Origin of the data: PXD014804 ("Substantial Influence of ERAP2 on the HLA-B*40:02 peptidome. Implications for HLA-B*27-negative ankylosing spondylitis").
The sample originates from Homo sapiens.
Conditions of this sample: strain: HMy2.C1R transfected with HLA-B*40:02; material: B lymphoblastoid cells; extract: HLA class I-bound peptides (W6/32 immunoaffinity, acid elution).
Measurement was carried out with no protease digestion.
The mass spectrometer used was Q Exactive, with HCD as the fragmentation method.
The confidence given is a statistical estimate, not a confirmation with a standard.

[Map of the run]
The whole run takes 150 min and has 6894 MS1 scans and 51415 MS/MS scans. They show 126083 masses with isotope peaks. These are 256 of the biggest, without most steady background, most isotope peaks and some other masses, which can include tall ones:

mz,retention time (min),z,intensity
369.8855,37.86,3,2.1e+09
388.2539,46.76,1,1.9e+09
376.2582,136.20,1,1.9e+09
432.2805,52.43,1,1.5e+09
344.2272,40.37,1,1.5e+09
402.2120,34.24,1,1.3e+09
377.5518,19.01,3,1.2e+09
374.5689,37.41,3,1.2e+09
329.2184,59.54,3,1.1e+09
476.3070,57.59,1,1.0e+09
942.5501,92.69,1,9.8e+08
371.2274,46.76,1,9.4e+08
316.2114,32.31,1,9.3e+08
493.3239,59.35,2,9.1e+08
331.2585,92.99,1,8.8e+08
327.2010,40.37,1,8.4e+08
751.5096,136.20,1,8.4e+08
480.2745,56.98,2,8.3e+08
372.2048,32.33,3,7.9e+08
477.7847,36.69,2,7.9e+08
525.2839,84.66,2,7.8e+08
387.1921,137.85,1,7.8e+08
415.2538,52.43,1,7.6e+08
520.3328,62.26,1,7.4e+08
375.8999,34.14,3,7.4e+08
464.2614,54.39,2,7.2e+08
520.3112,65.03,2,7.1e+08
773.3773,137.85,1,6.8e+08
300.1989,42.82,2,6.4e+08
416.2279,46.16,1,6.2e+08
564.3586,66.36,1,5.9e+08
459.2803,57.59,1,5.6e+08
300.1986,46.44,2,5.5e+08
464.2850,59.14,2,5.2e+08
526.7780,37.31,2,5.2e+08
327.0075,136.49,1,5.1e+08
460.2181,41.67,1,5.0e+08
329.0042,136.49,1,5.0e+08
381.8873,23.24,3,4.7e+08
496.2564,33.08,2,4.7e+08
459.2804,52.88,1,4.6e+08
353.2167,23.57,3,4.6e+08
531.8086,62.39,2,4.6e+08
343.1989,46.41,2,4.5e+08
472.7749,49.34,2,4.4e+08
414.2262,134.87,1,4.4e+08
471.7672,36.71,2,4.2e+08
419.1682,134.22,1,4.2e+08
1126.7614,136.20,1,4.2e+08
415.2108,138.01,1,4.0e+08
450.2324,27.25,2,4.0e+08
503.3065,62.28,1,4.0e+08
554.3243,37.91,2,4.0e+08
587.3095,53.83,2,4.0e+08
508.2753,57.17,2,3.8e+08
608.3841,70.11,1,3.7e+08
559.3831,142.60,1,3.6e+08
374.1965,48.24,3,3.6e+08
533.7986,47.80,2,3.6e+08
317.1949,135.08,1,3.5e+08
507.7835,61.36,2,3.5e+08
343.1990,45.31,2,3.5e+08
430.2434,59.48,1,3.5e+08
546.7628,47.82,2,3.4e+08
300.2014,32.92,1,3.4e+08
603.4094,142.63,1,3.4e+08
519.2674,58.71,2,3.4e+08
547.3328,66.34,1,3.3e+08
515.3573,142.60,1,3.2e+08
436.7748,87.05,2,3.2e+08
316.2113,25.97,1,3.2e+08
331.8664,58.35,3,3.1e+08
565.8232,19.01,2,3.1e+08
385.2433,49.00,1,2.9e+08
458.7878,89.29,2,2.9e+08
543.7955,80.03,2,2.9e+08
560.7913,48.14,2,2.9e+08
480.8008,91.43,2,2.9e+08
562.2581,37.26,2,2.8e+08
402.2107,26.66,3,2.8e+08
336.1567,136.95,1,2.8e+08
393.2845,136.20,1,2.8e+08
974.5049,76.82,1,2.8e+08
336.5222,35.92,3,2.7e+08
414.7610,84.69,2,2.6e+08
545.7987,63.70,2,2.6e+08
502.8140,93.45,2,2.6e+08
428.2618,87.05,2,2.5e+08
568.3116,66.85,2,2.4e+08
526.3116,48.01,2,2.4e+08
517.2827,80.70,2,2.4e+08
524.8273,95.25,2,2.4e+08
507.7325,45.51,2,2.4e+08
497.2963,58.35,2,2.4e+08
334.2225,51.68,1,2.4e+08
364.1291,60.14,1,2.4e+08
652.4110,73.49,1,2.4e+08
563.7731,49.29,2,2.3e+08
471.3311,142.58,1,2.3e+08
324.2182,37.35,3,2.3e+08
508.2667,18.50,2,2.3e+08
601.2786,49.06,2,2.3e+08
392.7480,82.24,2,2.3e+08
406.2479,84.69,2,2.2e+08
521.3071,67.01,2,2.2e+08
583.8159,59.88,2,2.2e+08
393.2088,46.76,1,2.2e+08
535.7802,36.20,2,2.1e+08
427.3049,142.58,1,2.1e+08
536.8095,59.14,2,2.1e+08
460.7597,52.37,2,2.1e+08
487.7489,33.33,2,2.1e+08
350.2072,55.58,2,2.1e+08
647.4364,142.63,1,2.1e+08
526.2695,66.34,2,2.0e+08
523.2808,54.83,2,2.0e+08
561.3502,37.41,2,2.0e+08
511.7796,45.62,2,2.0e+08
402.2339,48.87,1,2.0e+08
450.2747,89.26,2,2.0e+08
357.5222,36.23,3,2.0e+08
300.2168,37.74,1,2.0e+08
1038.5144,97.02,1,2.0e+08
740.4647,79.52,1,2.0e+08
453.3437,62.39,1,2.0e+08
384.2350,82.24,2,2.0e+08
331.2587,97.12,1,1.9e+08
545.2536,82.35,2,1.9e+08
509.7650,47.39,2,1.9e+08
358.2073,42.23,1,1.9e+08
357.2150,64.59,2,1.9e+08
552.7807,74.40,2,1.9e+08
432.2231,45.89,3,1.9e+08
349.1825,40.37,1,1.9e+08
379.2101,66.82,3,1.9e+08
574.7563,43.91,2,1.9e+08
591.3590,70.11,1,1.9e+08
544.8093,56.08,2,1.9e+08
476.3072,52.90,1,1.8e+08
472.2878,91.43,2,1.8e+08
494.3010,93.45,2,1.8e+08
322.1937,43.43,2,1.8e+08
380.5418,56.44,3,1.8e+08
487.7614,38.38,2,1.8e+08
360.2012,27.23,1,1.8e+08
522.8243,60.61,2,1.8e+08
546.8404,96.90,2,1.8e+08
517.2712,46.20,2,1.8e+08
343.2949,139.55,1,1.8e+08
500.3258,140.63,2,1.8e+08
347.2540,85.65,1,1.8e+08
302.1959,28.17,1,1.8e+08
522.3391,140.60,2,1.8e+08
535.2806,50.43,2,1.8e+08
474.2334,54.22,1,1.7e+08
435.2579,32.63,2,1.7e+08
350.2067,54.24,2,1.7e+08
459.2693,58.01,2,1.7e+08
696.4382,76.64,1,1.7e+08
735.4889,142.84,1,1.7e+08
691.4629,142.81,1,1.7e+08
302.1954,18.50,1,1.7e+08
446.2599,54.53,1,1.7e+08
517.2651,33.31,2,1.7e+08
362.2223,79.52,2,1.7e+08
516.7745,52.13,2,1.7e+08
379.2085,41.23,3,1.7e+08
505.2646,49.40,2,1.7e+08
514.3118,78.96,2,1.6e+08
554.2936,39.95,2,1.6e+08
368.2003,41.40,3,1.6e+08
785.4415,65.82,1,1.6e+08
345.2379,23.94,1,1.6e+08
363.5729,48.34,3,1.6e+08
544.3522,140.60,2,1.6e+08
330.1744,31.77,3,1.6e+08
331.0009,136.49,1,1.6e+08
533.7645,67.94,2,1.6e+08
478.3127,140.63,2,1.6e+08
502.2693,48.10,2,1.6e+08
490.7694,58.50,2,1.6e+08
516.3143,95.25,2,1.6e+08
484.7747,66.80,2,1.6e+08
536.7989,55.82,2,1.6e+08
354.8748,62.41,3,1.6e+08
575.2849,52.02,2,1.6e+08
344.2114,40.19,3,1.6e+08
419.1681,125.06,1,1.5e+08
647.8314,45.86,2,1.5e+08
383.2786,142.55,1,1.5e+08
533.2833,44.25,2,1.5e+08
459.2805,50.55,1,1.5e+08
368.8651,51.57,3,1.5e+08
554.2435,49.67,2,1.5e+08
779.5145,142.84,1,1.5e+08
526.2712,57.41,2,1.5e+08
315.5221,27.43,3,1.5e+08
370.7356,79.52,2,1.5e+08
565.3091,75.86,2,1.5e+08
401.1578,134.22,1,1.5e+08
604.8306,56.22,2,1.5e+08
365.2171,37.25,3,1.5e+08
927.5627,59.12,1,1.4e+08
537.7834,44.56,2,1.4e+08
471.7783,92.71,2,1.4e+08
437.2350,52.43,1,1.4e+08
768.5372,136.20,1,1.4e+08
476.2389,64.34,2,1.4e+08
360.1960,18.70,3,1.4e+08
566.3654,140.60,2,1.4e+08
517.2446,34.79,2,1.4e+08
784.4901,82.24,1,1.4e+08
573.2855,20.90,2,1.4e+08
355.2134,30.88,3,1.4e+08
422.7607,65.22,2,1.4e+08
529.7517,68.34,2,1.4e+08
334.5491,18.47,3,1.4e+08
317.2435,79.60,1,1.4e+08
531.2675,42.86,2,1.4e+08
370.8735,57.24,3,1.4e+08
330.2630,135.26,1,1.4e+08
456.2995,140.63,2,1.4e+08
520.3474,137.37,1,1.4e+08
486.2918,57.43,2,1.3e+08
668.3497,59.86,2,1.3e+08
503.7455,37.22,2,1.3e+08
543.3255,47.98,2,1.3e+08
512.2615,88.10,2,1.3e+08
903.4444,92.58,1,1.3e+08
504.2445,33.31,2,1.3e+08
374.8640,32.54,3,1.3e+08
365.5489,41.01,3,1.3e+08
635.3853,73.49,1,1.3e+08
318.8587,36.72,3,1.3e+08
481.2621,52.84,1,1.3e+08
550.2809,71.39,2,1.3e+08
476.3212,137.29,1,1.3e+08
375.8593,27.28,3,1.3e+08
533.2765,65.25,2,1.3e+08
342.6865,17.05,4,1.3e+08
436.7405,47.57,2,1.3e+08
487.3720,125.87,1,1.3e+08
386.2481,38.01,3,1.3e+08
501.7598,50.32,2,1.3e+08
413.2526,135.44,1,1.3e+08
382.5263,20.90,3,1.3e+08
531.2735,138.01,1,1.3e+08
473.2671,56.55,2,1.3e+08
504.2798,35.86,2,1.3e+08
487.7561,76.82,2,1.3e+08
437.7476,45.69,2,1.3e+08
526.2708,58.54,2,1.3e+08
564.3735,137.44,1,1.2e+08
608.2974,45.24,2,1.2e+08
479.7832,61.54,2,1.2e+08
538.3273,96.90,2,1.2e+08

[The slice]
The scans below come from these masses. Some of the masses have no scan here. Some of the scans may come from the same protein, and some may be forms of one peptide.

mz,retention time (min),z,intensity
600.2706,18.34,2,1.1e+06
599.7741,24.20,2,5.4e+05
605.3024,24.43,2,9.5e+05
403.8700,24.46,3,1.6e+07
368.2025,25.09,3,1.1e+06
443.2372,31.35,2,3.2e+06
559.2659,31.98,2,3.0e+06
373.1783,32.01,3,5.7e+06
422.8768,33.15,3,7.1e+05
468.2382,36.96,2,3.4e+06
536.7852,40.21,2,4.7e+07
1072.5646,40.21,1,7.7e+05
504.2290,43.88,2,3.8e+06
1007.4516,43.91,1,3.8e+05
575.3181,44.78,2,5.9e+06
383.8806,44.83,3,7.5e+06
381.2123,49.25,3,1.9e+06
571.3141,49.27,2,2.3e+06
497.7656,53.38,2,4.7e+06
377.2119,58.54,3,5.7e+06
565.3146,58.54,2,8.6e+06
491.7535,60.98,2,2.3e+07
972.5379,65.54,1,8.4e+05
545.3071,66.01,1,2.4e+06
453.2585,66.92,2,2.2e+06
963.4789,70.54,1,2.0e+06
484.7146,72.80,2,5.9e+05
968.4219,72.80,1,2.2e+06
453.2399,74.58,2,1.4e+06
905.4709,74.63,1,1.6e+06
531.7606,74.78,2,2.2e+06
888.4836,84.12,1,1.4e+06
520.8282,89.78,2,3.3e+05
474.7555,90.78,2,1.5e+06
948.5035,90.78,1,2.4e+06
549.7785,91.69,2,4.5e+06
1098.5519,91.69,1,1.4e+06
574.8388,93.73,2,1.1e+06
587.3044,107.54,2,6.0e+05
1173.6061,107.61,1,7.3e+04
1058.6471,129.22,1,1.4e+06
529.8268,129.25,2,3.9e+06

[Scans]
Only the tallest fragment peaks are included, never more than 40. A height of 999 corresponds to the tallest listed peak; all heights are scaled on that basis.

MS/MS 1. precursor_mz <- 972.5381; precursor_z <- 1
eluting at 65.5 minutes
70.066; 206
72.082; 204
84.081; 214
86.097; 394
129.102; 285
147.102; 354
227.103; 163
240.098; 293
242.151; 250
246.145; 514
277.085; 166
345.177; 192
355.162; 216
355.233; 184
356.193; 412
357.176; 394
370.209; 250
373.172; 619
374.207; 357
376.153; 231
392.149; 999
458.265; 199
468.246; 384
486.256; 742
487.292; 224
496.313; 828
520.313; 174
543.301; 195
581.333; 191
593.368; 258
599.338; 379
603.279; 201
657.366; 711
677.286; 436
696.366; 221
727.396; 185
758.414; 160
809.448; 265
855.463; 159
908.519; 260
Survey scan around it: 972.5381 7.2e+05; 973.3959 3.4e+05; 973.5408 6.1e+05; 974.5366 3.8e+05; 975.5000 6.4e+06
Candidate: SEGVIIQQV (prob. 85%); or DEKLLQNL (prob. 15%)
More than one peptide fits the precursor and some of the fragments.
Protein: Spermatogenesis-associated protein 7 (SPATA7, Q9P0W8)
What each peak is under the best match: 486.256 b5 | 373.172 b4 | 246.145 y2 | 356.193 y3-H2O | 86.097 imm. L/I | 468.246 b5-H2O | 599.338 b6 | 374.207 y3 | 370.209 internal IQQ | 487.292 y4 | 355.162 b4-H2O | 72.082 imm. V | 345.177 a4 | 581.333 b6-H2O | 727.396 b7 | 355.233 internal IIQ | 855.463 b8

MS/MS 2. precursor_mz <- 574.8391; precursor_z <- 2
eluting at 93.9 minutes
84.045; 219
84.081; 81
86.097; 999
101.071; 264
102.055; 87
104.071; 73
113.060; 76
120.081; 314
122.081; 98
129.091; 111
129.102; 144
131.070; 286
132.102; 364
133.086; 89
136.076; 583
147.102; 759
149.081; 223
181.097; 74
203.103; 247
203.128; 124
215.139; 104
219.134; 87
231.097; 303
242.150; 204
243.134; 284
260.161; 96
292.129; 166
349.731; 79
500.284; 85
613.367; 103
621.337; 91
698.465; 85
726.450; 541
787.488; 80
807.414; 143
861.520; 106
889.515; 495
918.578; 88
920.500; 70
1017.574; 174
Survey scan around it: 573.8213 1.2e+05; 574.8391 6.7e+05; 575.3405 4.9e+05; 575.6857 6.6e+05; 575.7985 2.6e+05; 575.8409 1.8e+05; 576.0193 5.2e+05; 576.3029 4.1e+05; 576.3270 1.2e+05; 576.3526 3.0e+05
Candidate: TELRLLYQL (prob. 99%)
Protein: Interleukin-4 receptor subunit alpha (IL4R, P24394)
What each peak is: 86.097 imm. L/I | 136.076 imm. Y | 726.450 b6 | 889.515 b7 | 132.102 y1 | 231.097 b2 | 243.134 y2-NH3 | 101.071 imm. Q | 203.103 a2 | 84.045 imm. E-H2O | 242.150 y2-H2O | 1017.574 b8 | 292.129 internal YQ | 861.520 a7 | 613.367 b5 | 260.161 y2 | 918.578 y7 | 102.055 imm. E | 500.284 b4

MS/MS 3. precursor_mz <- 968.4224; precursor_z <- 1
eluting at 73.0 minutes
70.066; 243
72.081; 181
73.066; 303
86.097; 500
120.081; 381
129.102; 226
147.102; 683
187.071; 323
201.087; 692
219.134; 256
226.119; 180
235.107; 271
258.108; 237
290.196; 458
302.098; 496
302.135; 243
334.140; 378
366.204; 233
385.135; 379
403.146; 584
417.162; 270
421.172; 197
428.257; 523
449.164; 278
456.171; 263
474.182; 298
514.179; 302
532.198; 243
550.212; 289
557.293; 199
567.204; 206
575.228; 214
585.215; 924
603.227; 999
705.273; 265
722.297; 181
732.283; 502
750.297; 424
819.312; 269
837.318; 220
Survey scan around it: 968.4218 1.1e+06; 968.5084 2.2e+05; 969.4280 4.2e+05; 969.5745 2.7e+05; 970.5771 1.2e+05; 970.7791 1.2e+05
Candidate: AETDGEFSL (prob. 99%)
Protein: RNA helicase aquarius (AQR, O60306)
What each peak is: 603.227 b6 | 585.215 b6-H2O | 201.087 b2 | 403.146 internal ETDG | 732.283 b7-H2O | 86.097 imm. L/I | 302.098 internal DGE | 750.297 b7 | 120.081 imm. F | 334.140 internal GEF | 187.071 internal GE | 474.182 b5 | 449.164 internal DGEF | 235.107 internal FS | 417.162 b4 | 819.312 b8-H2O | 456.171 b5-H2O | 219.134 y2 | 302.135 b3 | 366.204 y3 | 837.318 b8 | 575.228 a6 | 421.172 internal GEFS | 722.297 a7

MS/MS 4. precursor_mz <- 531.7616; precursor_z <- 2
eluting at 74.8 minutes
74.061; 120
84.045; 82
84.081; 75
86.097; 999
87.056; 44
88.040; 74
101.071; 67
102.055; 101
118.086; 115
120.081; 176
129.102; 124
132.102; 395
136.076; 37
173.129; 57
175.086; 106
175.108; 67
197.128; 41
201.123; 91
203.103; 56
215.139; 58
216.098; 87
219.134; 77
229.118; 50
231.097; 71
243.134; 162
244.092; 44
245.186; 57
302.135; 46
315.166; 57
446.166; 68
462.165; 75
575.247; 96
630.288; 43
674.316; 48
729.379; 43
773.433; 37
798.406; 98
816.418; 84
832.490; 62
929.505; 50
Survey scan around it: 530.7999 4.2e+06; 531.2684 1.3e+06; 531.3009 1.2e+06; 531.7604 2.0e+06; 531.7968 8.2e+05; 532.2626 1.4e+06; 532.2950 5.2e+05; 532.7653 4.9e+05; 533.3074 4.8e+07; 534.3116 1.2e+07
Candidate: NEM(+15.99)ALVQEL (prob. 99%)
Protein: Antizyme inhibitor 1 (AZIN1, O14977)
What each peak is: 86.097 imm. L/I | 132.102 y1 | 243.134 y2-H2O | 102.055 imm. E | 575.247 b5 | 216.098 a2 | 84.045 imm. E-H2O | 462.165 b4 | 101.071 imm. Q | 674.316 b6 | 87.056 a1 | 244.092 b2

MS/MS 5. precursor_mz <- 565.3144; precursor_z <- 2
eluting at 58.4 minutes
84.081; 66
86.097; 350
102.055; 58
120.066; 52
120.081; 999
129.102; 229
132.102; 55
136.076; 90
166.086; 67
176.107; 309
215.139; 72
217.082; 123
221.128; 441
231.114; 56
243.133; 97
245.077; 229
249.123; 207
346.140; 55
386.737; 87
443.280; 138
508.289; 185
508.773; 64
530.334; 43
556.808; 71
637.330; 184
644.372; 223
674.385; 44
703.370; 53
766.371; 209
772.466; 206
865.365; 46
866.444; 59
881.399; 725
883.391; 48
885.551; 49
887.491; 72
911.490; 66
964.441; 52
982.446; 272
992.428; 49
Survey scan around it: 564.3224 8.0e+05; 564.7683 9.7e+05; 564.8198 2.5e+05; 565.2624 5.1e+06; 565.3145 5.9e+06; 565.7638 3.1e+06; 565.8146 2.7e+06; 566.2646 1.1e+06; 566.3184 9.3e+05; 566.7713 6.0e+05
Candidate: DEIKNLREL (prob. 90%)
Protein: LON peptidase N-terminal domain and RING finger protein 1 (LONRF1, Q17RB8)
What each peak is: 86.097 imm. L/I | 245.077 b2 | 644.372 y5 | 772.466 y6 | 443.280 y7²⁺ | 217.082 a2 | 243.133 y2-H2O | 386.737 y6²⁺ | 84.081 imm. K-NH3 | 102.055 imm. E | 132.102 y1 | 885.551 y7 | 530.334 y4

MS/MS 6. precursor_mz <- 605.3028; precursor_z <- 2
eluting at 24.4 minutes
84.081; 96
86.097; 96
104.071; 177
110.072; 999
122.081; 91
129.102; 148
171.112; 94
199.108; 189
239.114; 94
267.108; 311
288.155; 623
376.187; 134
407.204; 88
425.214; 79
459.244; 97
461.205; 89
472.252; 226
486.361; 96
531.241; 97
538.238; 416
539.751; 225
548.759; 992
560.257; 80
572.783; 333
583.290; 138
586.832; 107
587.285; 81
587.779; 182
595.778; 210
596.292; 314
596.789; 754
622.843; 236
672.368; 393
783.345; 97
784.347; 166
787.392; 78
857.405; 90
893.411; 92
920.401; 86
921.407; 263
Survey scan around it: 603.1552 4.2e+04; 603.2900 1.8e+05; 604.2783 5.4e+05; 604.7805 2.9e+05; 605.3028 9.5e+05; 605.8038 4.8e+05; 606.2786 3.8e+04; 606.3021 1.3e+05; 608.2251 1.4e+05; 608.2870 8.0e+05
Candidate: HERDGRPTEL (prob. 99%)
Protein: VIP36-like protein (LMAN2L, Q9H0V9)
What each peak is: 110.072 imm. H | 596.789 precursor-NH3²⁺ | 538.238 b4 | 672.368 y6 | 596.292 precursor-H2O²⁺ | 267.108 b2 | 472.252 y8²⁺ | 539.751 b9²⁺ | 199.108 internal PT | 376.187 b6²⁺ | 459.244 y4 | 531.241 b9-NH3²⁺ | 86.097 imm. L/I | 171.112 internal PT-CO | 239.114 a2 | 787.392 y7
Probably co-isolated: HEM(+15.99)QIQHPTA (2+), giving 288.155 y3 | 425.214 y4 | 783.345 b6 | 920.401 b7

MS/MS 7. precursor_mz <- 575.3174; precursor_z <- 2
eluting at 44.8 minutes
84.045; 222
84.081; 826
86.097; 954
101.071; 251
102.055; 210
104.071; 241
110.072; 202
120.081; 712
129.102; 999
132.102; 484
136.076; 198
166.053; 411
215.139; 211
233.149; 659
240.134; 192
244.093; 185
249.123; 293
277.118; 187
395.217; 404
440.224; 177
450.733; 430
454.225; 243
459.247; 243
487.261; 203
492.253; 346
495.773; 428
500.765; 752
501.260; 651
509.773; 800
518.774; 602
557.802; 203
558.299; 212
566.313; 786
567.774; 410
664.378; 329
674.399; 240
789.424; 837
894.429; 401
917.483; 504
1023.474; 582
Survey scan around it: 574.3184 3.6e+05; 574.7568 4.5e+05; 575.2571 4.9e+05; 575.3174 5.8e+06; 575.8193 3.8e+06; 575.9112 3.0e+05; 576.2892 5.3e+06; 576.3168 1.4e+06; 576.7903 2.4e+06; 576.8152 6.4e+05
Candidate: FERKLDQTI (prob. 99%)
Protein: SWI/SNF-related matrix-associated actin-dependent regulator of chromatin subfamily D member 2 (SMARCD2, Q92925) (or a close relative)
What each peak is: 86.097 imm. L/I | 789.424 b6 | 84.081 imm. K-NH3 | 509.773 b8²⁺ | 566.313 precursor-H2O²⁺ | 500.765 b8-H2O²⁺ | 120.081 imm. F | 233.149 y2 | 501.260 b8-NH3²⁺ | 917.483 b7 | 132.102 y1 | 450.733 b7-NH3²⁺ | 395.217 b6²⁺ | 249.123 a2 | 101.071 imm. Q | 459.247 b7²⁺ | 674.399 b5 | 84.045 imm. E-H2O | 215.139 y2-H2O | 102.055 imm. E | 277.118 b2 | 244.093 internal DQ

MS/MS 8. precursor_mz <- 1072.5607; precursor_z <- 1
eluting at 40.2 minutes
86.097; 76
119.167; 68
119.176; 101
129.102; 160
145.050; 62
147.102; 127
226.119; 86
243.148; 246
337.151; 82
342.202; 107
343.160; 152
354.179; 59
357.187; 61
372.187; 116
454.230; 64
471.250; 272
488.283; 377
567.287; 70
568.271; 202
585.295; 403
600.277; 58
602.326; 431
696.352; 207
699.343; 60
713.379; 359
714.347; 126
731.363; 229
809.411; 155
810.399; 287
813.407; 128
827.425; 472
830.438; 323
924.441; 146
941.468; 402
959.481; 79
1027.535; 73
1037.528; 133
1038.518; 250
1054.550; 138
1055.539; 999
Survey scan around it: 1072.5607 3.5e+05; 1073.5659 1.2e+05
Candidate: IEVENKNNL (prob. 99%)
Protein: UBX domain-containing protein 2A (UBXN2A, P68543)
What each peak is: 1055.539 precursor-NH3 | 827.425 b7 | 602.326 y5 | 585.295 b5 | 941.468 b8 | 488.283 y4 | 713.379 b6 | 830.438 y7 | 810.399 b7-NH3 | 471.250 b4 | 731.363 y6 | 696.352 b6-NH3 | 809.411 b7-H2O | 343.160 internal VEN | 924.441 b8-NH3 | 1054.550 precursor-H2O | 813.407 y7-NH3 | 714.347 y6-NH3 | 372.187 internal ENK | 342.202 b3 | 959.481 y8 | 86.097 imm. L/I | 357.187 internal NKN | 354.179 internal ENK-H2O

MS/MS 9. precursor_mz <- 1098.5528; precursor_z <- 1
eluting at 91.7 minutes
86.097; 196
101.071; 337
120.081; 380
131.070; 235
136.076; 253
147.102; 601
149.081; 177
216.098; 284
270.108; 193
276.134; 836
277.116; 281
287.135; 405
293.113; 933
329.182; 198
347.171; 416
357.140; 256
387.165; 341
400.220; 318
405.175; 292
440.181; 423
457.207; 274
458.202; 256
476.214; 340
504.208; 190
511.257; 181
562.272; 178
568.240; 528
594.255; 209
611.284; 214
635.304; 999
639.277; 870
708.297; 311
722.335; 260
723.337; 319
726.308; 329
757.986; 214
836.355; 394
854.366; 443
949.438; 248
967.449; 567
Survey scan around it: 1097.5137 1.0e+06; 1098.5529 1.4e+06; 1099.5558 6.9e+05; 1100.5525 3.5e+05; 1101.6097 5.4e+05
Candidate: YEFQASQLL (prob. 99%)
Protein: Leucine-rich repeat and WD repeat-containing protein 1 (LRWD1, Q9UFC0)
What each peak is: 293.113 b2 | 639.277 b5 | 276.134 internal FQ | 967.449 b8 | 568.240 b4 | 854.366 b7 | 440.181 b3 | 347.171 internal FQA | 287.135 internal QAS | 836.355 b7-H2O | 120.081 imm. F | 387.165 internal EFQ-H2O | 476.214 internal EFQA | 101.071 imm. Q | 726.308 b6 | 400.220 internal ASQL | 708.297 b6-H2O | 405.175 internal EFQ | 216.098 internal SQ | 277.116 internal EF | 136.076 imm. Y | 949.438 b8-H2O | 611.284 a5 | 329.182 internal SQL | 86.097 imm. L/I

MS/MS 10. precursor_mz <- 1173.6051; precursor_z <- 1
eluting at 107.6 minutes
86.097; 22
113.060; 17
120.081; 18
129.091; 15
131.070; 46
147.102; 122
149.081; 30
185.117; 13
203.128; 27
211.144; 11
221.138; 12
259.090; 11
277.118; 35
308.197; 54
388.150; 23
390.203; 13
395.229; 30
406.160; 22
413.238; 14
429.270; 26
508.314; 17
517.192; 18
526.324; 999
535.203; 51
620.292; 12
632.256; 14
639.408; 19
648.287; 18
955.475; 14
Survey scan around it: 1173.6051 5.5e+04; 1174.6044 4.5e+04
Candidate: EEFEIPPISL (prob. 99%)
Protein: TOX high mobility group box family member 4 (TOX4, O94842)
What each peak is: 526.324 y5 | 308.197 internal IPP | 535.203 b4 | 277.118 internal EF | 395.229 internal PPIS | 429.270 y4 | 86.097 imm. L/I | 406.160 b3 | 639.408 y6 | 120.081 imm. F | 648.287 b5 | 508.314 y5-H2O | 955.475 b8 | 390.203 internal FEI | 620.292 a5 | 259.090 b2 | 211.144 internal IP

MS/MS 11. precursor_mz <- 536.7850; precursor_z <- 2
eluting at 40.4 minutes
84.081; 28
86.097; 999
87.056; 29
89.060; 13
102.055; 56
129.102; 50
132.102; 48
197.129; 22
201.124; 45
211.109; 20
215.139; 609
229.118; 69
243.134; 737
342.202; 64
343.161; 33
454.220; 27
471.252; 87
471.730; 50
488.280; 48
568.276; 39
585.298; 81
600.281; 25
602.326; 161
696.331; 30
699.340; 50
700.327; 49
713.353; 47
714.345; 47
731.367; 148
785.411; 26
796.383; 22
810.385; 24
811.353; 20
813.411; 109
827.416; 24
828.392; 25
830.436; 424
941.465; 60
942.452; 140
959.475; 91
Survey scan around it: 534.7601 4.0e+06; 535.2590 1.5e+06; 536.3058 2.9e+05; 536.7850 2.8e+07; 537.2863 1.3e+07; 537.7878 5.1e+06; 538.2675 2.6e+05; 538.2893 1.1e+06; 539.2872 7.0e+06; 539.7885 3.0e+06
Same neutral mass as scan 8, in a different charge state and at about the same time. The peaks in common include that scan's b4, b7, b8, y4, y5, y6, y7 and y8.
Candidate: IEVENKNNL (prob. 99%)
Protein: UBX domain-containing protein 2A (UBXN2A, P68543)
What each peak is: 86.097 imm. L/I | 243.134 b2 | 215.139 a2 | 830.436 y7 | 602.326 y5 | 731.367 y6 | 942.452 y8-NH3 | 813.411 y7-NH3 | 959.475 y8 | 471.252 b4 | 229.118 y2-NH3 | 342.202 b3 | 941.465 b8 | 102.055 imm. E | 471.730 y8-NH3²⁺ | 488.280 y4 | 132.102 y1 | 714.345 y6-NH3 | 713.353 y6-H2O | 343.161 y3-NH3 | 87.056 imm. N | 84.081 imm. K-NH3 | 810.385 b7-NH3 | 827.416 b7

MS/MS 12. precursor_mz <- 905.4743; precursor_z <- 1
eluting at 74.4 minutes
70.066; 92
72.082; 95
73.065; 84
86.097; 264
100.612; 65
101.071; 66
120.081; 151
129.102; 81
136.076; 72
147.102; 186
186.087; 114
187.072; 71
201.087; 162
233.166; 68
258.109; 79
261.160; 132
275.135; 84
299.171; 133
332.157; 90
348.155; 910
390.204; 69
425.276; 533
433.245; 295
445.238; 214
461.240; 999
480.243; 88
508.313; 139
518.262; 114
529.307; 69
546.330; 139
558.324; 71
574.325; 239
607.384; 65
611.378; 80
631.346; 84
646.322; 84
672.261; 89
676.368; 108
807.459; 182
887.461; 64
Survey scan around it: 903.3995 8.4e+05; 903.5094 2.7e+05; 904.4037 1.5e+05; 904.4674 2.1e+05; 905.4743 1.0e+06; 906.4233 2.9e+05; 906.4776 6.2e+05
Candidate: AEFLIGQGA (prob. 99%)
Protein: Protein phosphatase 1 regulatory subunit 12A (PPP1R12A, O14974)
What each peak is: 461.240 b4 | 348.155 b3 | 433.245 a4 | 86.097 imm. L/I | 574.325 b5 | 445.238 y5 | 201.087 b2 | 120.081 imm. F | 546.330 a5 | 299.171 internal IGQ | 261.160 internal FL | 186.087 internal GQ | 332.157 y4 | 275.135 y3 | 631.346 b6 | 558.324 y6 | 390.204 internal EFL | 233.166 internal FL-CO | 101.071 imm. Q | 887.461 precursor-H2O

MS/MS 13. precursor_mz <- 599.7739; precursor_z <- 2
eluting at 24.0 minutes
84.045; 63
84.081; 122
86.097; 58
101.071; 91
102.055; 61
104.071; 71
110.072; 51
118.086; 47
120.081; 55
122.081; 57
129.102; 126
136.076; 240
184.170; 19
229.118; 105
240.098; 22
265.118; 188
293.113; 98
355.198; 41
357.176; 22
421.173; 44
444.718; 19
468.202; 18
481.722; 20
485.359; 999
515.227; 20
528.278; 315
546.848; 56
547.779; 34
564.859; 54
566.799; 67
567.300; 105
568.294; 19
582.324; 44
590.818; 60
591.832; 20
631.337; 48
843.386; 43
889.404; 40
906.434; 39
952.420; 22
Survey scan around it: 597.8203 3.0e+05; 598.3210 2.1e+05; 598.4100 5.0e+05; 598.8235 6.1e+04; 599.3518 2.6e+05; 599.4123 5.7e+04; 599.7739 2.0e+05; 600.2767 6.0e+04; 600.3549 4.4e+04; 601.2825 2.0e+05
Candidate: YEQM(+15.99)KQQEV (prob. 99%)
Protein: Gamma-taxilin (TXLNG, Q9NUQ3)
What each peak is: 136.076 imm. Y | 265.118 a2 | 84.081 imm. K-NH3 | 229.118 y2-H2O | 293.113 b2 | 101.071 imm. Q | 84.045 imm. E-H2O | 102.055 imm. E | 631.337 y5 | 118.086 y1 | 421.173 b3 | 889.404 y7-NH3 | 906.434 y7 | 357.176 y3-H2O | 952.420 b7 | 444.718 y7-H2O²⁺ | 468.202 b7-NH3²⁺

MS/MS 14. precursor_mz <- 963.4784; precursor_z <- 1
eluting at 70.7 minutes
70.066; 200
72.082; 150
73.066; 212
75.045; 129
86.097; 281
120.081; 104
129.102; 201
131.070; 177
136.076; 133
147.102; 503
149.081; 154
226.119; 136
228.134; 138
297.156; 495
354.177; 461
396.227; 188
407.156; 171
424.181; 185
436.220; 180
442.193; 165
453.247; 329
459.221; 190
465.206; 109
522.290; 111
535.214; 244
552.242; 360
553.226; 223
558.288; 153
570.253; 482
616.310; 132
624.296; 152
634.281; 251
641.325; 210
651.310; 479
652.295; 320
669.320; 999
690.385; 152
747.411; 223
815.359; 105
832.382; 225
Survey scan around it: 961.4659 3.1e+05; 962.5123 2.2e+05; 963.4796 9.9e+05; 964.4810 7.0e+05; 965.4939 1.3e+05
Candidate: SEGPAQVYL (prob. 99%)
Protein: Glutamate-rich WD repeat-containing protein 1 (GRWD1, Q9BQ67)
What each peak is: 669.320 b7 | 297.156 internal PAQ | 570.253 b6 | 651.310 b7-H2O | 354.177 internal GPAQ | 552.242 b6-H2O | 652.295 b7-NH3 | 86.097 imm. L/I | 832.382 b8 | 553.226 b6-NH3 | 747.411 y7 | 641.325 a7 | 70.066 imm. P | 396.227 internal PAQV | 424.181 b5-H2O | 442.193 b5 | 690.385 y6 | 72.082 imm. V | 228.134 internal QV | 226.119 internal GPA | 136.076 imm. Y | 522.290 y4 | 815.359 b8-NH3

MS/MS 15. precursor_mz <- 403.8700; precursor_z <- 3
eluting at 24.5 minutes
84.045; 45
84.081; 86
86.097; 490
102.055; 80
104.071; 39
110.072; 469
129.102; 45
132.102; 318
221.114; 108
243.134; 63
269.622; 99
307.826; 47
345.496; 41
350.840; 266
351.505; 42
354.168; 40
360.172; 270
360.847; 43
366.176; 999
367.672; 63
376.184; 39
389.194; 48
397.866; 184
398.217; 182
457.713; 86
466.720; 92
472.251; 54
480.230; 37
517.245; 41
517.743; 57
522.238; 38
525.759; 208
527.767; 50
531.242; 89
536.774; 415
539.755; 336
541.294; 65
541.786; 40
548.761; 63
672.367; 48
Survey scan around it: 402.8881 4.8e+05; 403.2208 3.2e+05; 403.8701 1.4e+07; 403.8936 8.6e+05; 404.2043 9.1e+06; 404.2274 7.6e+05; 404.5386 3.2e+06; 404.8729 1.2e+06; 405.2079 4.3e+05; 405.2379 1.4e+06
Same neutral mass as scan 6, at another charge and at about the same time. Recurring here: scan 6's b6²⁺, b9²⁺, y6 and y8²⁺.
Candidate: HERDGRPTEL (prob. 99%)
Protein: VIP36-like protein (LMAN2L, Q9H0V9)
What each peak is: 86.097 imm. L/I | 110.072 imm. H | 536.774 y9²⁺ | 539.755 b9²⁺ | 132.102 y1 | 397.866 precursor-H2O³⁺ | 269.622 b4²⁺ | 466.720 b8-NH3²⁺ | 531.242 b9-NH3²⁺ | 102.055 imm. E | 367.672 b6-NH3²⁺ | 243.134 y2-H2O | 472.251 y8²⁺ | 527.767 y9-H2O²⁺ | 672.367 y6 | 84.045 imm. E-H2O | 376.184 b6²⁺

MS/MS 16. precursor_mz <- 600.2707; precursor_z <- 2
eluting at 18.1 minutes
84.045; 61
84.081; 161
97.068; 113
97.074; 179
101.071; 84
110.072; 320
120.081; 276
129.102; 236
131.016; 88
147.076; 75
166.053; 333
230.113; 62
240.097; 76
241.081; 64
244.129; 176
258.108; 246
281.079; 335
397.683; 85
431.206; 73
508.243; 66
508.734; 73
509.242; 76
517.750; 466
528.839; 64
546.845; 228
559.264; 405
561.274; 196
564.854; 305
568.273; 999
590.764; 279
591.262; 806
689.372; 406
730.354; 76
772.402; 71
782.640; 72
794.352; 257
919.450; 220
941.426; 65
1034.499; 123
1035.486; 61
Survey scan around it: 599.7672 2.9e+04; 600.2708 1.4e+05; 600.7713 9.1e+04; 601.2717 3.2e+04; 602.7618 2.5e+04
Candidate: REFQKTEDM(+15.99) (prob. 99%)
Protein: DISP complex protein LRCH3 (LRCH3, Q96II8)
What each peak is: 568.273 precursor-CH4SO²⁺ | 591.262 precursor-H2O²⁺ | 517.750 b8²⁺ | 689.372 b5 | 281.079 y2 | 166.053 y1 | 120.081 imm. F | 919.450 b7 | 561.274 b4 | 84.081 imm. K-NH3 | 1034.499 b8 | 101.071 imm. Q | 509.242 b8-NH3²⁺ | 508.734 b8-H2O²⁺ | 772.402 b6-H2O | 84.045 imm. E-H2O

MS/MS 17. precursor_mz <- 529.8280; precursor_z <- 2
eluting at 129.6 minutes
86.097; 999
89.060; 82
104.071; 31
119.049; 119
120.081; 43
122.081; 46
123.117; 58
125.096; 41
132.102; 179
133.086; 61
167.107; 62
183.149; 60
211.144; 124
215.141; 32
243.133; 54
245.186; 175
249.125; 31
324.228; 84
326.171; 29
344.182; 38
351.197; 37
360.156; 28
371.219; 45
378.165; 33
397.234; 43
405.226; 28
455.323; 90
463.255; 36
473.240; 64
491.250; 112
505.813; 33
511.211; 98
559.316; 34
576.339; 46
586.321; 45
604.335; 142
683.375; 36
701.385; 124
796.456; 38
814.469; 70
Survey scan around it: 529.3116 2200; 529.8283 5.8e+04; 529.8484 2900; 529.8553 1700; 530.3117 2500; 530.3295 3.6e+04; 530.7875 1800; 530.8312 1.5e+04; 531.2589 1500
Candidate: IETFIPLLL (prob. 99%)
Protein: RNA helicase aquarius (AQR, O60306)
What each peak is: 86.097 imm. L/I | 132.102 y1 | 245.186 y2 | 604.335 b5 | 701.385 b6 | 211.144 internal IP | 491.250 b4 | 455.323 y4 | 324.228 internal IPL | 814.469 b7 | 473.240 b4-H2O | 183.149 internal IP-CO | 243.133 b2 | 576.339 a5 | 586.321 b5-H2O | 120.081 imm. F | 796.456 b7-H2O | 344.182 b3 | 683.375 b6-H2O | 463.255 a4 | 378.165 internal ETF | 215.141 a2 | 249.125 internal TF | 326.171 b3-H2O | 360.156 internal ETF-H2O

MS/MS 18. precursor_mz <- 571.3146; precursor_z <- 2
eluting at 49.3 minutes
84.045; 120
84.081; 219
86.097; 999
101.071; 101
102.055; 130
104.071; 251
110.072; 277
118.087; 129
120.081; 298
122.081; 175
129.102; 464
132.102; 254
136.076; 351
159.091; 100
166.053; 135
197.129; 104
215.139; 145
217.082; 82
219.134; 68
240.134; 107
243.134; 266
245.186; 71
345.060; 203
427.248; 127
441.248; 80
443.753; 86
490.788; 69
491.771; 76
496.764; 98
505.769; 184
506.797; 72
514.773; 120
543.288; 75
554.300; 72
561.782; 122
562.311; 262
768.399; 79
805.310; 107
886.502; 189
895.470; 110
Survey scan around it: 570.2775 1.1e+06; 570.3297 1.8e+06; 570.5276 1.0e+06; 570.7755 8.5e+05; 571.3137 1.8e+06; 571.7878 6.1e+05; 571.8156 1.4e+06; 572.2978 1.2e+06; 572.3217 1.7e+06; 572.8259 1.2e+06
Candidate: EERKPQLEL (prob. 85%)
Protein: Glutamate-rich WD repeat-containing protein 1 (GRWD1, Q9BQ67)
What each peak is: 86.097 imm. L/I | 243.134 y2-H2O | 562.311 precursor-H2O²⁺ | 132.102 y1 | 84.081 imm. K-NH3 | 505.769 b8²⁺ | 102.055 a1 | 84.045 imm. E-H2O | 101.071 imm. Q | 496.764 b8-H2O²⁺ | 441.248 b7²⁺ | 768.399 b6 | 543.288 b4 | 506.797 y8²⁺

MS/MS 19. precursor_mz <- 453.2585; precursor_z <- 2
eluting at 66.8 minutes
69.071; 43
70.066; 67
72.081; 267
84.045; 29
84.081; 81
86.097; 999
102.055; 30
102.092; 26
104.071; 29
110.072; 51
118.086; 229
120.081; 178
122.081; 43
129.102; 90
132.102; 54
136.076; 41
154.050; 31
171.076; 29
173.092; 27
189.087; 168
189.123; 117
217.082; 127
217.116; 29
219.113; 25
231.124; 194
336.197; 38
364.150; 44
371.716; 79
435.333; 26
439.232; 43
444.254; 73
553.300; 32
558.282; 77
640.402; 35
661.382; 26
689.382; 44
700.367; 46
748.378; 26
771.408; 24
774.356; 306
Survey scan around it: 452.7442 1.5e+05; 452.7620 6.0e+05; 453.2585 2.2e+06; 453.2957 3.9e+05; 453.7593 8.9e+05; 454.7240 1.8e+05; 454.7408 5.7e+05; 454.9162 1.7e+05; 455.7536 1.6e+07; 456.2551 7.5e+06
Candidate: QEKALFAV (prob. 90%)
Protein: Cleavage and polyadenylation specificity factor subunit 5 (NUDT21, O43809)
What each peak is: 86.097 imm. L/I | 72.081 imm. V | 118.086 y1 | 120.081 imm. F | 189.123 y2 | 84.081 imm. K-NH3 | 444.254 precursor-H2O²⁺ | 700.367 b6-NH3 | 439.232 b4-H2O | 336.197 y3 | 553.300 b5-NH3 | 102.055 imm. E | 84.045 imm. E-H2O | 219.113 internal FA | 771.408 b7-NH3

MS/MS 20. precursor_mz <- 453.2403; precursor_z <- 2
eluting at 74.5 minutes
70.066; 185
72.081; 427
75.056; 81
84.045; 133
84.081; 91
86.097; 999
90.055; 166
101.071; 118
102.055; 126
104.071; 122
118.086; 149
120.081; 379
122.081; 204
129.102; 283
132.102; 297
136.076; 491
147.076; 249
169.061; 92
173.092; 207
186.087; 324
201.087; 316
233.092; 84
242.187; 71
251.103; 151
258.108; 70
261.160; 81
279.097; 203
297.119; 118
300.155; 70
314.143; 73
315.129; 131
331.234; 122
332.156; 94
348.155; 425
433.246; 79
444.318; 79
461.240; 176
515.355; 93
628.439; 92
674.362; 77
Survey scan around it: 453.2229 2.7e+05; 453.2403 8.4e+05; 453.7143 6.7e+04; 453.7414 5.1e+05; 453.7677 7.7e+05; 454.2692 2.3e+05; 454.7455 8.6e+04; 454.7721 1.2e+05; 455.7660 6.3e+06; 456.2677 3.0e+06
The same neutral mass as scan 12, in a different charge state and at about the same time. Recurring here: scan 12's b2, b3, b4 and y4.
Candidate: AEFLIGQGA (prob. 99%)
Protein: Protein phosphatase 1 regulatory subunit 12A (PPP1R12A, O14974)
What each peak is: 86.097 imm. L/I | 348.155 b3 | 120.081 imm. F | 186.087 internal GQ | 201.087 b2 | 147.076 y2 | 173.092 a2 | 461.240 b4 | 90.055 y1 | 84.045 imm. E-H2O | 315.129 y4-NH3 | 102.055 imm. E | 101.071 imm. Q | 332.156 y4 | 261.160 internal FL | 433.246 a4 | 258.108 y3-NH3

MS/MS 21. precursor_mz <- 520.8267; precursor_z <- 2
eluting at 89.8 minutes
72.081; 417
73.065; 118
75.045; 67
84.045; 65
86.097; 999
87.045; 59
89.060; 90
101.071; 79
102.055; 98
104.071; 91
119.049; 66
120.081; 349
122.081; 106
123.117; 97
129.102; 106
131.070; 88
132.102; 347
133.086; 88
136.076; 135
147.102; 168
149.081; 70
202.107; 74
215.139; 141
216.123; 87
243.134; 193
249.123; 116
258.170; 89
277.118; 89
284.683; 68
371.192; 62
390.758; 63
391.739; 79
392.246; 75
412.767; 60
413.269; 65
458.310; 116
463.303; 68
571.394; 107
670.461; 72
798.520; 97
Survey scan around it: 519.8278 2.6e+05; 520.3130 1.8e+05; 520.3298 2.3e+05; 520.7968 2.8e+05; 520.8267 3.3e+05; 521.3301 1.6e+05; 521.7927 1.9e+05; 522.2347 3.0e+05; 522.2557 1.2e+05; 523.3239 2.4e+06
Candidate: LEQVLGIRL (prob. 99%)
Protein: SWI/SNF-related matrix-associated actin-dependent regulator of chromatin subfamily D member 2 (SMARCD2, Q92925)
What each peak is: 86.097 imm. L/I | 72.081 imm. V | 132.102 y1 | 243.134 b2 | 215.139 a2 | 458.310 y4 | 571.394 y5 | 102.055 imm. E | 798.520 y7 | 101.071 imm. Q | 670.461 y6 | 84.045 imm. E-H2O | 371.192 b3

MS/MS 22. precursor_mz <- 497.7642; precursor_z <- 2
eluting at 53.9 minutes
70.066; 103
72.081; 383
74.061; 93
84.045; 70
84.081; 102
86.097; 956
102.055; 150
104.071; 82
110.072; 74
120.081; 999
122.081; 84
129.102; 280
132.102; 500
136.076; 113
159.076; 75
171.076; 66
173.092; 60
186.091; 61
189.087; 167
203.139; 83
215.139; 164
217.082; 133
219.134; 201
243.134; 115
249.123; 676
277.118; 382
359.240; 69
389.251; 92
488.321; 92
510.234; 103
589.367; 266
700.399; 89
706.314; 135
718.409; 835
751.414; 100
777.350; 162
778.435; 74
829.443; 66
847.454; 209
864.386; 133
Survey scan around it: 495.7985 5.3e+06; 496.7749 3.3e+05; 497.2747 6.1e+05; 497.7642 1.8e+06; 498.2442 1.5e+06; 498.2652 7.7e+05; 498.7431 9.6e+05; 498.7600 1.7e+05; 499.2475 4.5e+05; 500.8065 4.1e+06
Candidate: FEETVRTL (prob. 99%)
Protein: Golgin subfamily A member 7 (GOLGA7, Q7Z5G4)
What each peak is: 120.081 imm. F | 86.097 imm. L/I | 718.409 y6 | 249.123 a2 | 132.102 y1 | 72.081 imm. V | 277.118 b2 | 589.367 y5 | 847.454 y7 | 215.139 y2-H2O | 102.055 imm. E | 74.061 imm. T | 488.321 y4 | 389.251 y3 | 700.399 y6-H2O | 84.045 imm. E-H2O | 829.443 y7-H2O

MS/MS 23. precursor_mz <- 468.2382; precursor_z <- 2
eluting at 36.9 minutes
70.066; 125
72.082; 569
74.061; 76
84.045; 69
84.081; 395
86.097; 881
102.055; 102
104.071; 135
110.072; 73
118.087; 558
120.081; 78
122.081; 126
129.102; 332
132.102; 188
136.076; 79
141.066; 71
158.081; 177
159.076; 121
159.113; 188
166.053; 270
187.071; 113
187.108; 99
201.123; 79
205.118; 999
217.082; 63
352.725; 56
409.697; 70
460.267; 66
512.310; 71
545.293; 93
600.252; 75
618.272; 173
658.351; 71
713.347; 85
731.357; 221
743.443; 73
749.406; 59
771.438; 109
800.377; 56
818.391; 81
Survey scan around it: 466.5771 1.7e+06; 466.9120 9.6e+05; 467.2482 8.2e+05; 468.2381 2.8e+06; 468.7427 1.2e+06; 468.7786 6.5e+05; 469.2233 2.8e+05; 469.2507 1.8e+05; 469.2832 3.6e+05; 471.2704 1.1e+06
Candidate: GEKSESISV (prob. 99%)
Protein: Zinc finger protein with KRAB and SCAN domains 8 (ZKSCAN8, Q15776)
What each peak is: 205.118 y2 | 86.097 imm. L/I | 72.082 imm. V | 118.087 y1 | 84.081 imm. K-NH3 | 731.357 b7 | 618.272 b6 | 159.076 a2 | 187.071 b2 | 102.055 imm. E | 187.108 y2-H2O | 713.347 b7-H2O | 818.391 b8 | 201.123 internal SI | 409.697 b8²⁺ | 84.045 imm. E-H2O | 217.082 internal SE | 749.406 y7 | 800.377 b8-H2O

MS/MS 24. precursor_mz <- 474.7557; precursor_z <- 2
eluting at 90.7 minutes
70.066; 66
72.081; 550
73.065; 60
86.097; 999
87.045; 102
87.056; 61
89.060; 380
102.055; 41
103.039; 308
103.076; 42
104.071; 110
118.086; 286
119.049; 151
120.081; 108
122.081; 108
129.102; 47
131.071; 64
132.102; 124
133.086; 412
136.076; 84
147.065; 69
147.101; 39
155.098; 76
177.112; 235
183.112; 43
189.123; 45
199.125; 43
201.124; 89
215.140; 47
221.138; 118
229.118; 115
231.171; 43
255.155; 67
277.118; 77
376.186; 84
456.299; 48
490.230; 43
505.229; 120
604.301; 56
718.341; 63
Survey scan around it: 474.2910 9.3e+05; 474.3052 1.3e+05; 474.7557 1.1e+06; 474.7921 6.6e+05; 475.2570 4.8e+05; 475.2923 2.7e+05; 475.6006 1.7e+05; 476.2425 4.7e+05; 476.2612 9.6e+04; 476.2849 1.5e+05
Candidate: VEFEVNIV (prob. 99%)
Protein: Vacuolar protein sorting-associated protein 26C (VPS26C, O14972)
What each peak is: 86.097 imm. L/I | 72.081 imm. V | 118.086 y1 | 505.229 b4 | 229.118 b2 | 120.081 imm. F | 201.124 a2 | 376.186 b3 | 277.118 internal EF | 718.341 b6 | 87.056 imm. N | 604.301 b5 | 231.171 y2 | 490.230 internal FEVN | 102.055 imm. E

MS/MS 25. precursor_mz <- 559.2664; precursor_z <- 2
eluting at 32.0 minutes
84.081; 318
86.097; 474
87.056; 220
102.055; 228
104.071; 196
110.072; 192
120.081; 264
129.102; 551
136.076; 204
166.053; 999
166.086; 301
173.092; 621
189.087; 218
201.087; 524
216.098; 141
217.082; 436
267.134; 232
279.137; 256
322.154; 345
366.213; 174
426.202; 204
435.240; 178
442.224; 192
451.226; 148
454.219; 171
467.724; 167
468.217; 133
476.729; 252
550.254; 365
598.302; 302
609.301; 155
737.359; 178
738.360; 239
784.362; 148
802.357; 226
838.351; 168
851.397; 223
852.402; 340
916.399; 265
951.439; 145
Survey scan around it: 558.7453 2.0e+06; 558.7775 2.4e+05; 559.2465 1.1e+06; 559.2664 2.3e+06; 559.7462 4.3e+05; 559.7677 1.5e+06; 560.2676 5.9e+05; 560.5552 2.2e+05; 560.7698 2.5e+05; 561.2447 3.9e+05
Candidate: KEHDVQNTF (prob. 99%)
Protein: 3-oxoacyl-[acyl-carrier-protein] reductase (CBR4, Q8N4T8)
What each peak is: 550.254 precursor-H2O²⁺ | 84.081 imm. K-NH3 | 166.086 y1 | 120.081 imm. F | 476.729 b8²⁺ | 267.134 y2 | 102.055 imm. E | 851.397 b7 | 87.056 imm. N | 426.202 b7²⁺ | 110.072 imm. H | 737.359 b6 | 467.724 b8-H2O²⁺ | 609.301 b5 | 468.217 b8-NH3²⁺

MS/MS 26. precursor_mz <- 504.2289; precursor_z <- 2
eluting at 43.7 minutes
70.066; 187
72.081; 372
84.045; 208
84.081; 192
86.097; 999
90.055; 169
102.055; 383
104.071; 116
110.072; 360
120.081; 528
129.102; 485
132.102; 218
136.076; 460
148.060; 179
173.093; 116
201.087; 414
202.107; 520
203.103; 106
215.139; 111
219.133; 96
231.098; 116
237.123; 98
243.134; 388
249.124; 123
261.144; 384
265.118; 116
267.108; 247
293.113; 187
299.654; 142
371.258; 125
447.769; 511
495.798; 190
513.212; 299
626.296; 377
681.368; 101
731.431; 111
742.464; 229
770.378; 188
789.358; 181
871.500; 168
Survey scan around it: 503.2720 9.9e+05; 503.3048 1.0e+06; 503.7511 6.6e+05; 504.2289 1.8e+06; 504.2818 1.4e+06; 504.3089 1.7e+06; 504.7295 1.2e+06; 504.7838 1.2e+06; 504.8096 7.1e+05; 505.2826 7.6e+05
Candidate: HEM(+15.99)VIYEA (prob. 99%)
Protein: Coatomer subunit gamma-2 (COPG2, Q9UBF2)
What each peak is: 86.097 imm. L/I | 136.076 imm. Y | 201.087 y2-H2O | 102.055 imm. E | 626.296 b5 | 72.081 imm. V | 110.072 imm. H | 513.212 b4 | 267.108 b2 | 84.045 imm. E-H2O | 789.358 b6 | 90.055 y1

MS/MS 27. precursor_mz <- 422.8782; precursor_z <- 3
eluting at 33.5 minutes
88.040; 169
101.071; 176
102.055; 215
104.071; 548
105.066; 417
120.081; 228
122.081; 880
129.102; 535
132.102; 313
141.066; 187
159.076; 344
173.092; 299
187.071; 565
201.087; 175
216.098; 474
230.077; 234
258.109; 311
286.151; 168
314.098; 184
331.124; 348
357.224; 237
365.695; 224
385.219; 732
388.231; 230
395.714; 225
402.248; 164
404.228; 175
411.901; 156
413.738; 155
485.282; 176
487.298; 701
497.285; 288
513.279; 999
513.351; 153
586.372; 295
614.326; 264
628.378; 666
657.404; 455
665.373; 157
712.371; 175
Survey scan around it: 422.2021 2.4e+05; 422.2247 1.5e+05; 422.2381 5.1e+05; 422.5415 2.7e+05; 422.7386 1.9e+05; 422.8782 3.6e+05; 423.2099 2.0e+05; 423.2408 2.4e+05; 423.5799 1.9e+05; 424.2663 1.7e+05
Candidate: unknown

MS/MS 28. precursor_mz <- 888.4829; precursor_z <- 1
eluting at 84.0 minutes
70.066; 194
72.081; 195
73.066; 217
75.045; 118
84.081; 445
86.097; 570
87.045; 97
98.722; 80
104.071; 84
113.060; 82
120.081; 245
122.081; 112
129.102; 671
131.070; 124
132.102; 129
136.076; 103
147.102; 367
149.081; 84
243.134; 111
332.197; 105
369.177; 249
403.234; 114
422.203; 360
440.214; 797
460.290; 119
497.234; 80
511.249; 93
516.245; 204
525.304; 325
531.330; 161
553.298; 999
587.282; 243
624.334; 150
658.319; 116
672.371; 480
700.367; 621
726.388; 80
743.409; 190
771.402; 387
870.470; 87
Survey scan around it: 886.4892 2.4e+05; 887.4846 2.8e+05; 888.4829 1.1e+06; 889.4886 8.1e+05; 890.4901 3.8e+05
Candidate: (-17.03)-QEKALFAV (prob. 98%)
Protein: Cleavage and polyadenylation specificity factor subunit 5 (NUDT21, O43809)
What each peak is: 553.298 b5 | 440.214 b4 | 700.367 b6 | 86.097 imm. L/I | 672.371 a6 | 84.081 imm. K-NH3 | 771.402 b7 | 422.203 b4-H2O | 525.304 a5 | 369.177 b3 | 120.081 imm. F | 72.081 imm. V | 743.409 a7 | 460.290 internal KALF | 403.234 internal ALFA | 332.197 internal ALF | 870.470 precursor-H2O

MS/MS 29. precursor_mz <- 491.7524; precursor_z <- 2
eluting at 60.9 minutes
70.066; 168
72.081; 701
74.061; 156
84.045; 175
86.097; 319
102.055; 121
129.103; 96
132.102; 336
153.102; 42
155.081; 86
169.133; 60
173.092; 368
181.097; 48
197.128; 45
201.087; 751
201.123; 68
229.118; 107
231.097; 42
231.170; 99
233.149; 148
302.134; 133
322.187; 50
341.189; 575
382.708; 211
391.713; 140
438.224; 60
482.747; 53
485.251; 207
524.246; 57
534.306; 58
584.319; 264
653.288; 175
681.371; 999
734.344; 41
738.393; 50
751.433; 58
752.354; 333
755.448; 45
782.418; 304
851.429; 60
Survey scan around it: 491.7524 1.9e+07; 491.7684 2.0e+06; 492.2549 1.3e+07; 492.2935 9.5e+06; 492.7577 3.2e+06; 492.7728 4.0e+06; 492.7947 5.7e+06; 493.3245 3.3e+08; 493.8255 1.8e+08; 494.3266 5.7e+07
Candidate: AETPVYRF (prob. 99%)
Protein: Nuclear receptor coactivator 3 (NCOA3, Q9Y6Q9)
What each peak is: 681.371 y5 | 201.087 b2 | 72.081 imm. V | 341.189 y5²⁺ | 173.092 a2 | 782.418 y6 | 584.319 y4 | 382.708 y6-H2O²⁺ | 485.251 y3 | 84.045 imm. E-H2O | 70.066 imm. P | 74.061 imm. T | 391.713 y6²⁺ | 302.134 b3 | 102.055 imm. E | 169.133 internal PV-CO | 482.747 precursor-H2O²⁺ | 322.187 y2 | 197.128 internal PV | 231.097 internal ET

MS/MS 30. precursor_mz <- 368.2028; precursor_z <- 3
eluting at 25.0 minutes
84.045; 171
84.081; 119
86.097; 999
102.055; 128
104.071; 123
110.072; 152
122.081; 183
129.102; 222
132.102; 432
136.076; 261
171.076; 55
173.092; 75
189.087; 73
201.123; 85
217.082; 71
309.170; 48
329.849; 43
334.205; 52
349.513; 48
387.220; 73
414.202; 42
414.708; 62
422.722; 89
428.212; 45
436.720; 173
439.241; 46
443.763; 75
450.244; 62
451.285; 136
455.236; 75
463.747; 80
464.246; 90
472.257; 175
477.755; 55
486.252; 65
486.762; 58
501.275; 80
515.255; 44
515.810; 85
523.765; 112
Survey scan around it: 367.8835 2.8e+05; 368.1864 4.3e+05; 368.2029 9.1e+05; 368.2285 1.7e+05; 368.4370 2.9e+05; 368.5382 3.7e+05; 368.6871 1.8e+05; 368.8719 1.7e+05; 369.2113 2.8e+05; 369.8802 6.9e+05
Candidate: TDITM(+15.99)KHKL (prob. 80%)
Protein: Tyrosine-protein kinase ABL1 (ABL1, P00519) (or a close relative), if the peptide is right
What each peak is: 86.097 imm. L/I | 132.102 y1 | 110.072 imm. H | 84.081 imm. K-NH3 | 501.275 y8²⁺ | 443.763 y7²⁺ | 189.087 a2 | 387.220 y6²⁺ | 217.082 b2 | 486.252 b8²⁺

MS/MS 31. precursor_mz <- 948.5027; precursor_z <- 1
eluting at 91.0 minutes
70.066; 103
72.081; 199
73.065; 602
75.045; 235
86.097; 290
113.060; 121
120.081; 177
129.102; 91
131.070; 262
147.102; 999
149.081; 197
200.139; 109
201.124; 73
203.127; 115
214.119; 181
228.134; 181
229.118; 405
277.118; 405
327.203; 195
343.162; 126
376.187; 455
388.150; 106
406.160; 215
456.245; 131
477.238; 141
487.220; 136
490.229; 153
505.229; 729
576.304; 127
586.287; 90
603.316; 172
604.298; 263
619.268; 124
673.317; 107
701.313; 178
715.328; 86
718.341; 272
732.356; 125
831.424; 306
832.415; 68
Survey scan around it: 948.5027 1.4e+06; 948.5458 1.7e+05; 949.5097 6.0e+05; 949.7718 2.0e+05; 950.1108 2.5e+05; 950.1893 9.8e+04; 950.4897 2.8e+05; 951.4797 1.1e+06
The same neutral mass as scan 24, at another charge and at about the same time. Recurring here: that scan's b2, b3, b4, b5 and b6.
Candidate: VEFEVNIV (prob. 99%)
Protein: Vacuolar protein sorting-associated protein 26C (VPS26C, O14972)
What each peak is: 505.229 b4 | 376.187 b3 | 229.118 b2 | 277.118 internal EF | 831.424 b7 | 86.097 imm. L/I | 718.341 b6 | 604.298 b5 | 406.160 internal EFE | 72.081 imm. V | 327.203 y3-H2O | 214.119 internal VN | 228.134 internal NI | 701.313 b6-NH3 | 120.081 imm. F | 490.229 internal FEVN | 477.238 a4 | 487.220 b4-H2O | 456.245 internal EVNI | 576.304 a5 | 343.162 internal EVN | 200.139 internal NI-CO | 388.150 internal EFE-H2O | 586.287 b5-H2O | 201.124 a2 | 832.415 y7-NH3

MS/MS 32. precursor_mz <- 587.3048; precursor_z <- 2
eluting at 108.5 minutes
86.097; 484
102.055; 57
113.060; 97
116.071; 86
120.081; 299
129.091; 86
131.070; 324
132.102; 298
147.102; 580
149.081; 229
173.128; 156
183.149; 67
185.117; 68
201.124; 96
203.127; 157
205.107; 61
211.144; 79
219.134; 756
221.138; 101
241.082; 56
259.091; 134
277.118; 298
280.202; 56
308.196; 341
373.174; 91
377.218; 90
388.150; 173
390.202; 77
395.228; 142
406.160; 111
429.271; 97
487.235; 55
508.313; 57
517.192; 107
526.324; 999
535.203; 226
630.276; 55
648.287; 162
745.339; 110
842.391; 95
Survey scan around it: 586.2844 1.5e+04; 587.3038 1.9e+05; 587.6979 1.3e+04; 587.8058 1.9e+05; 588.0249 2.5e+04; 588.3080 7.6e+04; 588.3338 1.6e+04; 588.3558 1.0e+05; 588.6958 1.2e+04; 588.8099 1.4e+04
Same neutral mass as scan 10, at another charge. The peaks in common include that scan's b2, b3, b4, b5, y4 and y5.
Candidate: EEFEIPPISL (prob. 99%)
Protein: TOX high mobility group box family member 4 (TOX4, O94842)
What each peak is: 526.324 y5 | 219.134 y2 | 86.097 imm. L/I | 308.196 internal IPP | 120.081 imm. F | 132.102 y1 | 277.118 internal EF | 535.203 b4 | 388.150 b3-H2O | 648.287 b5 | 395.228 internal PPIS | 259.091 b2 | 406.160 b3 | 745.339 b6 | 517.192 b4-H2O | 429.271 y4 | 201.124 y2-H2O | 842.391 b7 | 211.144 internal IP | 390.202 internal FEI | 183.149 internal IP-CO | 508.313 y5-H2O | 102.055 a1 | 241.082 b2-H2O | 630.276 b5-H2O

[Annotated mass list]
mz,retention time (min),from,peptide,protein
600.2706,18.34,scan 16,REFQKTEDM(+15.99),LRCH3
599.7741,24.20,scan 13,YEQM(+15.99)KQQEV,TXLNG
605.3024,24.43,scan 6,HERDGRPTEL,LMAN2L
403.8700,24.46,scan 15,HERDGRPTEL,LMAN2L
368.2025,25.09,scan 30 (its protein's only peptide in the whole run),TDITM(+15.99)KHKL (uncertain),"ABL1 (or a close relative), if the peptide is right (rests on one peptide)"
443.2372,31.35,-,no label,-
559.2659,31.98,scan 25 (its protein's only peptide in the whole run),KEHDVQNTF,CBR4 (rests on one peptide)
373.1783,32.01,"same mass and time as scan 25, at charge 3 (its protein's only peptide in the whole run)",KEHDVQNTF,CBR4 (rests on one peptide)
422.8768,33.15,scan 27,no label,-
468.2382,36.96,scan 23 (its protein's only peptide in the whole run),GEKSESISV,ZKSCAN8 (rests on one peptide)
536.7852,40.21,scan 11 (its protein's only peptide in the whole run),IEVENKNNL,UBXN2A (rests on one peptide)
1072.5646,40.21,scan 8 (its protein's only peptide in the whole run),IEVENKNNL,UBXN2A (rests on one peptide)
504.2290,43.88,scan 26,HEM(+15.99)VIYEA,COPG2
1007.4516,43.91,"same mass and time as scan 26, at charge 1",HEM(+15.99)VIYEA,COPG2
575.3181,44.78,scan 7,FERKLDQTI,SMARCD2 (or a close relative)
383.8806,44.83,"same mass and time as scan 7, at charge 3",FERKLDQTI,SMARCD2 (or a close relative)
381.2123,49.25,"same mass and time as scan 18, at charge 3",EERKPQLEL,GRWD1
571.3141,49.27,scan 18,EERKPQLEL,GRWD1
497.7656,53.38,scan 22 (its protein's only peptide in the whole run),FEETVRTL,GOLGA7 (rests on one peptide)
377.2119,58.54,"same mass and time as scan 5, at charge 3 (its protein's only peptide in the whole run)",DEIKNLREL,LONRF1 (rests on one peptide)
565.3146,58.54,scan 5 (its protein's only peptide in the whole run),DEIKNLREL,LONRF1 (rests on one peptide)
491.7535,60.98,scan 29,AETPVYRF,NCOA3
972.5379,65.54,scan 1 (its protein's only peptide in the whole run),SEGVIIQQV,SPATA7 (rests on one peptide)
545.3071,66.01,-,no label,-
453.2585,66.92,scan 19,QEKALFAV,NUDT21
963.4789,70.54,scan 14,SEGPAQVYL,GRWD1
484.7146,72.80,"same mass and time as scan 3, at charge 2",AETDGEFSL,AQR
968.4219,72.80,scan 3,AETDGEFSL,AQR
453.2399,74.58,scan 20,AEFLIGQGA,PPP1R12A
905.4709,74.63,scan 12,AEFLIGQGA,PPP1R12A
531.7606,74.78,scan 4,NEM(+15.99)ALVQEL,AZIN1
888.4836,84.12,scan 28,(-17.03)-QEKALFAV,NUDT21
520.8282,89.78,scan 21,LEQVLGIRL,SMARCD2
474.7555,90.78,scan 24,VEFEVNIV,VPS26C
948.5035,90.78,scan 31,VEFEVNIV,VPS26C
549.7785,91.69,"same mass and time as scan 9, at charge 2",YEFQASQLL,LRWD1
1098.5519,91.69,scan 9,YEFQASQLL,LRWD1
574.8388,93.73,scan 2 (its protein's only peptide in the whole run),TELRLLYQL,IL4R (rests on one peptide)
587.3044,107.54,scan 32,EEFEIPPISL,TOX4
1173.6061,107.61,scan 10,EEFEIPPISL,TOX4
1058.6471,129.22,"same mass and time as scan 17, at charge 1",IETFIPLLL,AQR
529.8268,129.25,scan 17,IETFIPLLL,AQR

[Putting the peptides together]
- Scans 3 and 17: 2 peptides of RNA helicase aquarius (AQR, O60306). These scans cover residues 132-140 and 1070-1078 of its 1485 residues.
- Scans 7 and 21: 2 peptides of SWI/SNF-related matrix-associated actin-dependent regulator of chromatin subfamily D member 2 (SMARCD2, Q92925). These scans cover residues 165-173 and 522-530 of its 531 residues. 1 of the peptides could also come from a close relative.
- Scans 14 and 18: 2 peptides of Glutamate-rich WD repeat-containing protein 1 (GRWD1, Q9BQ67). These scans cover residues 26-34 and 135-143 of its 446 residues.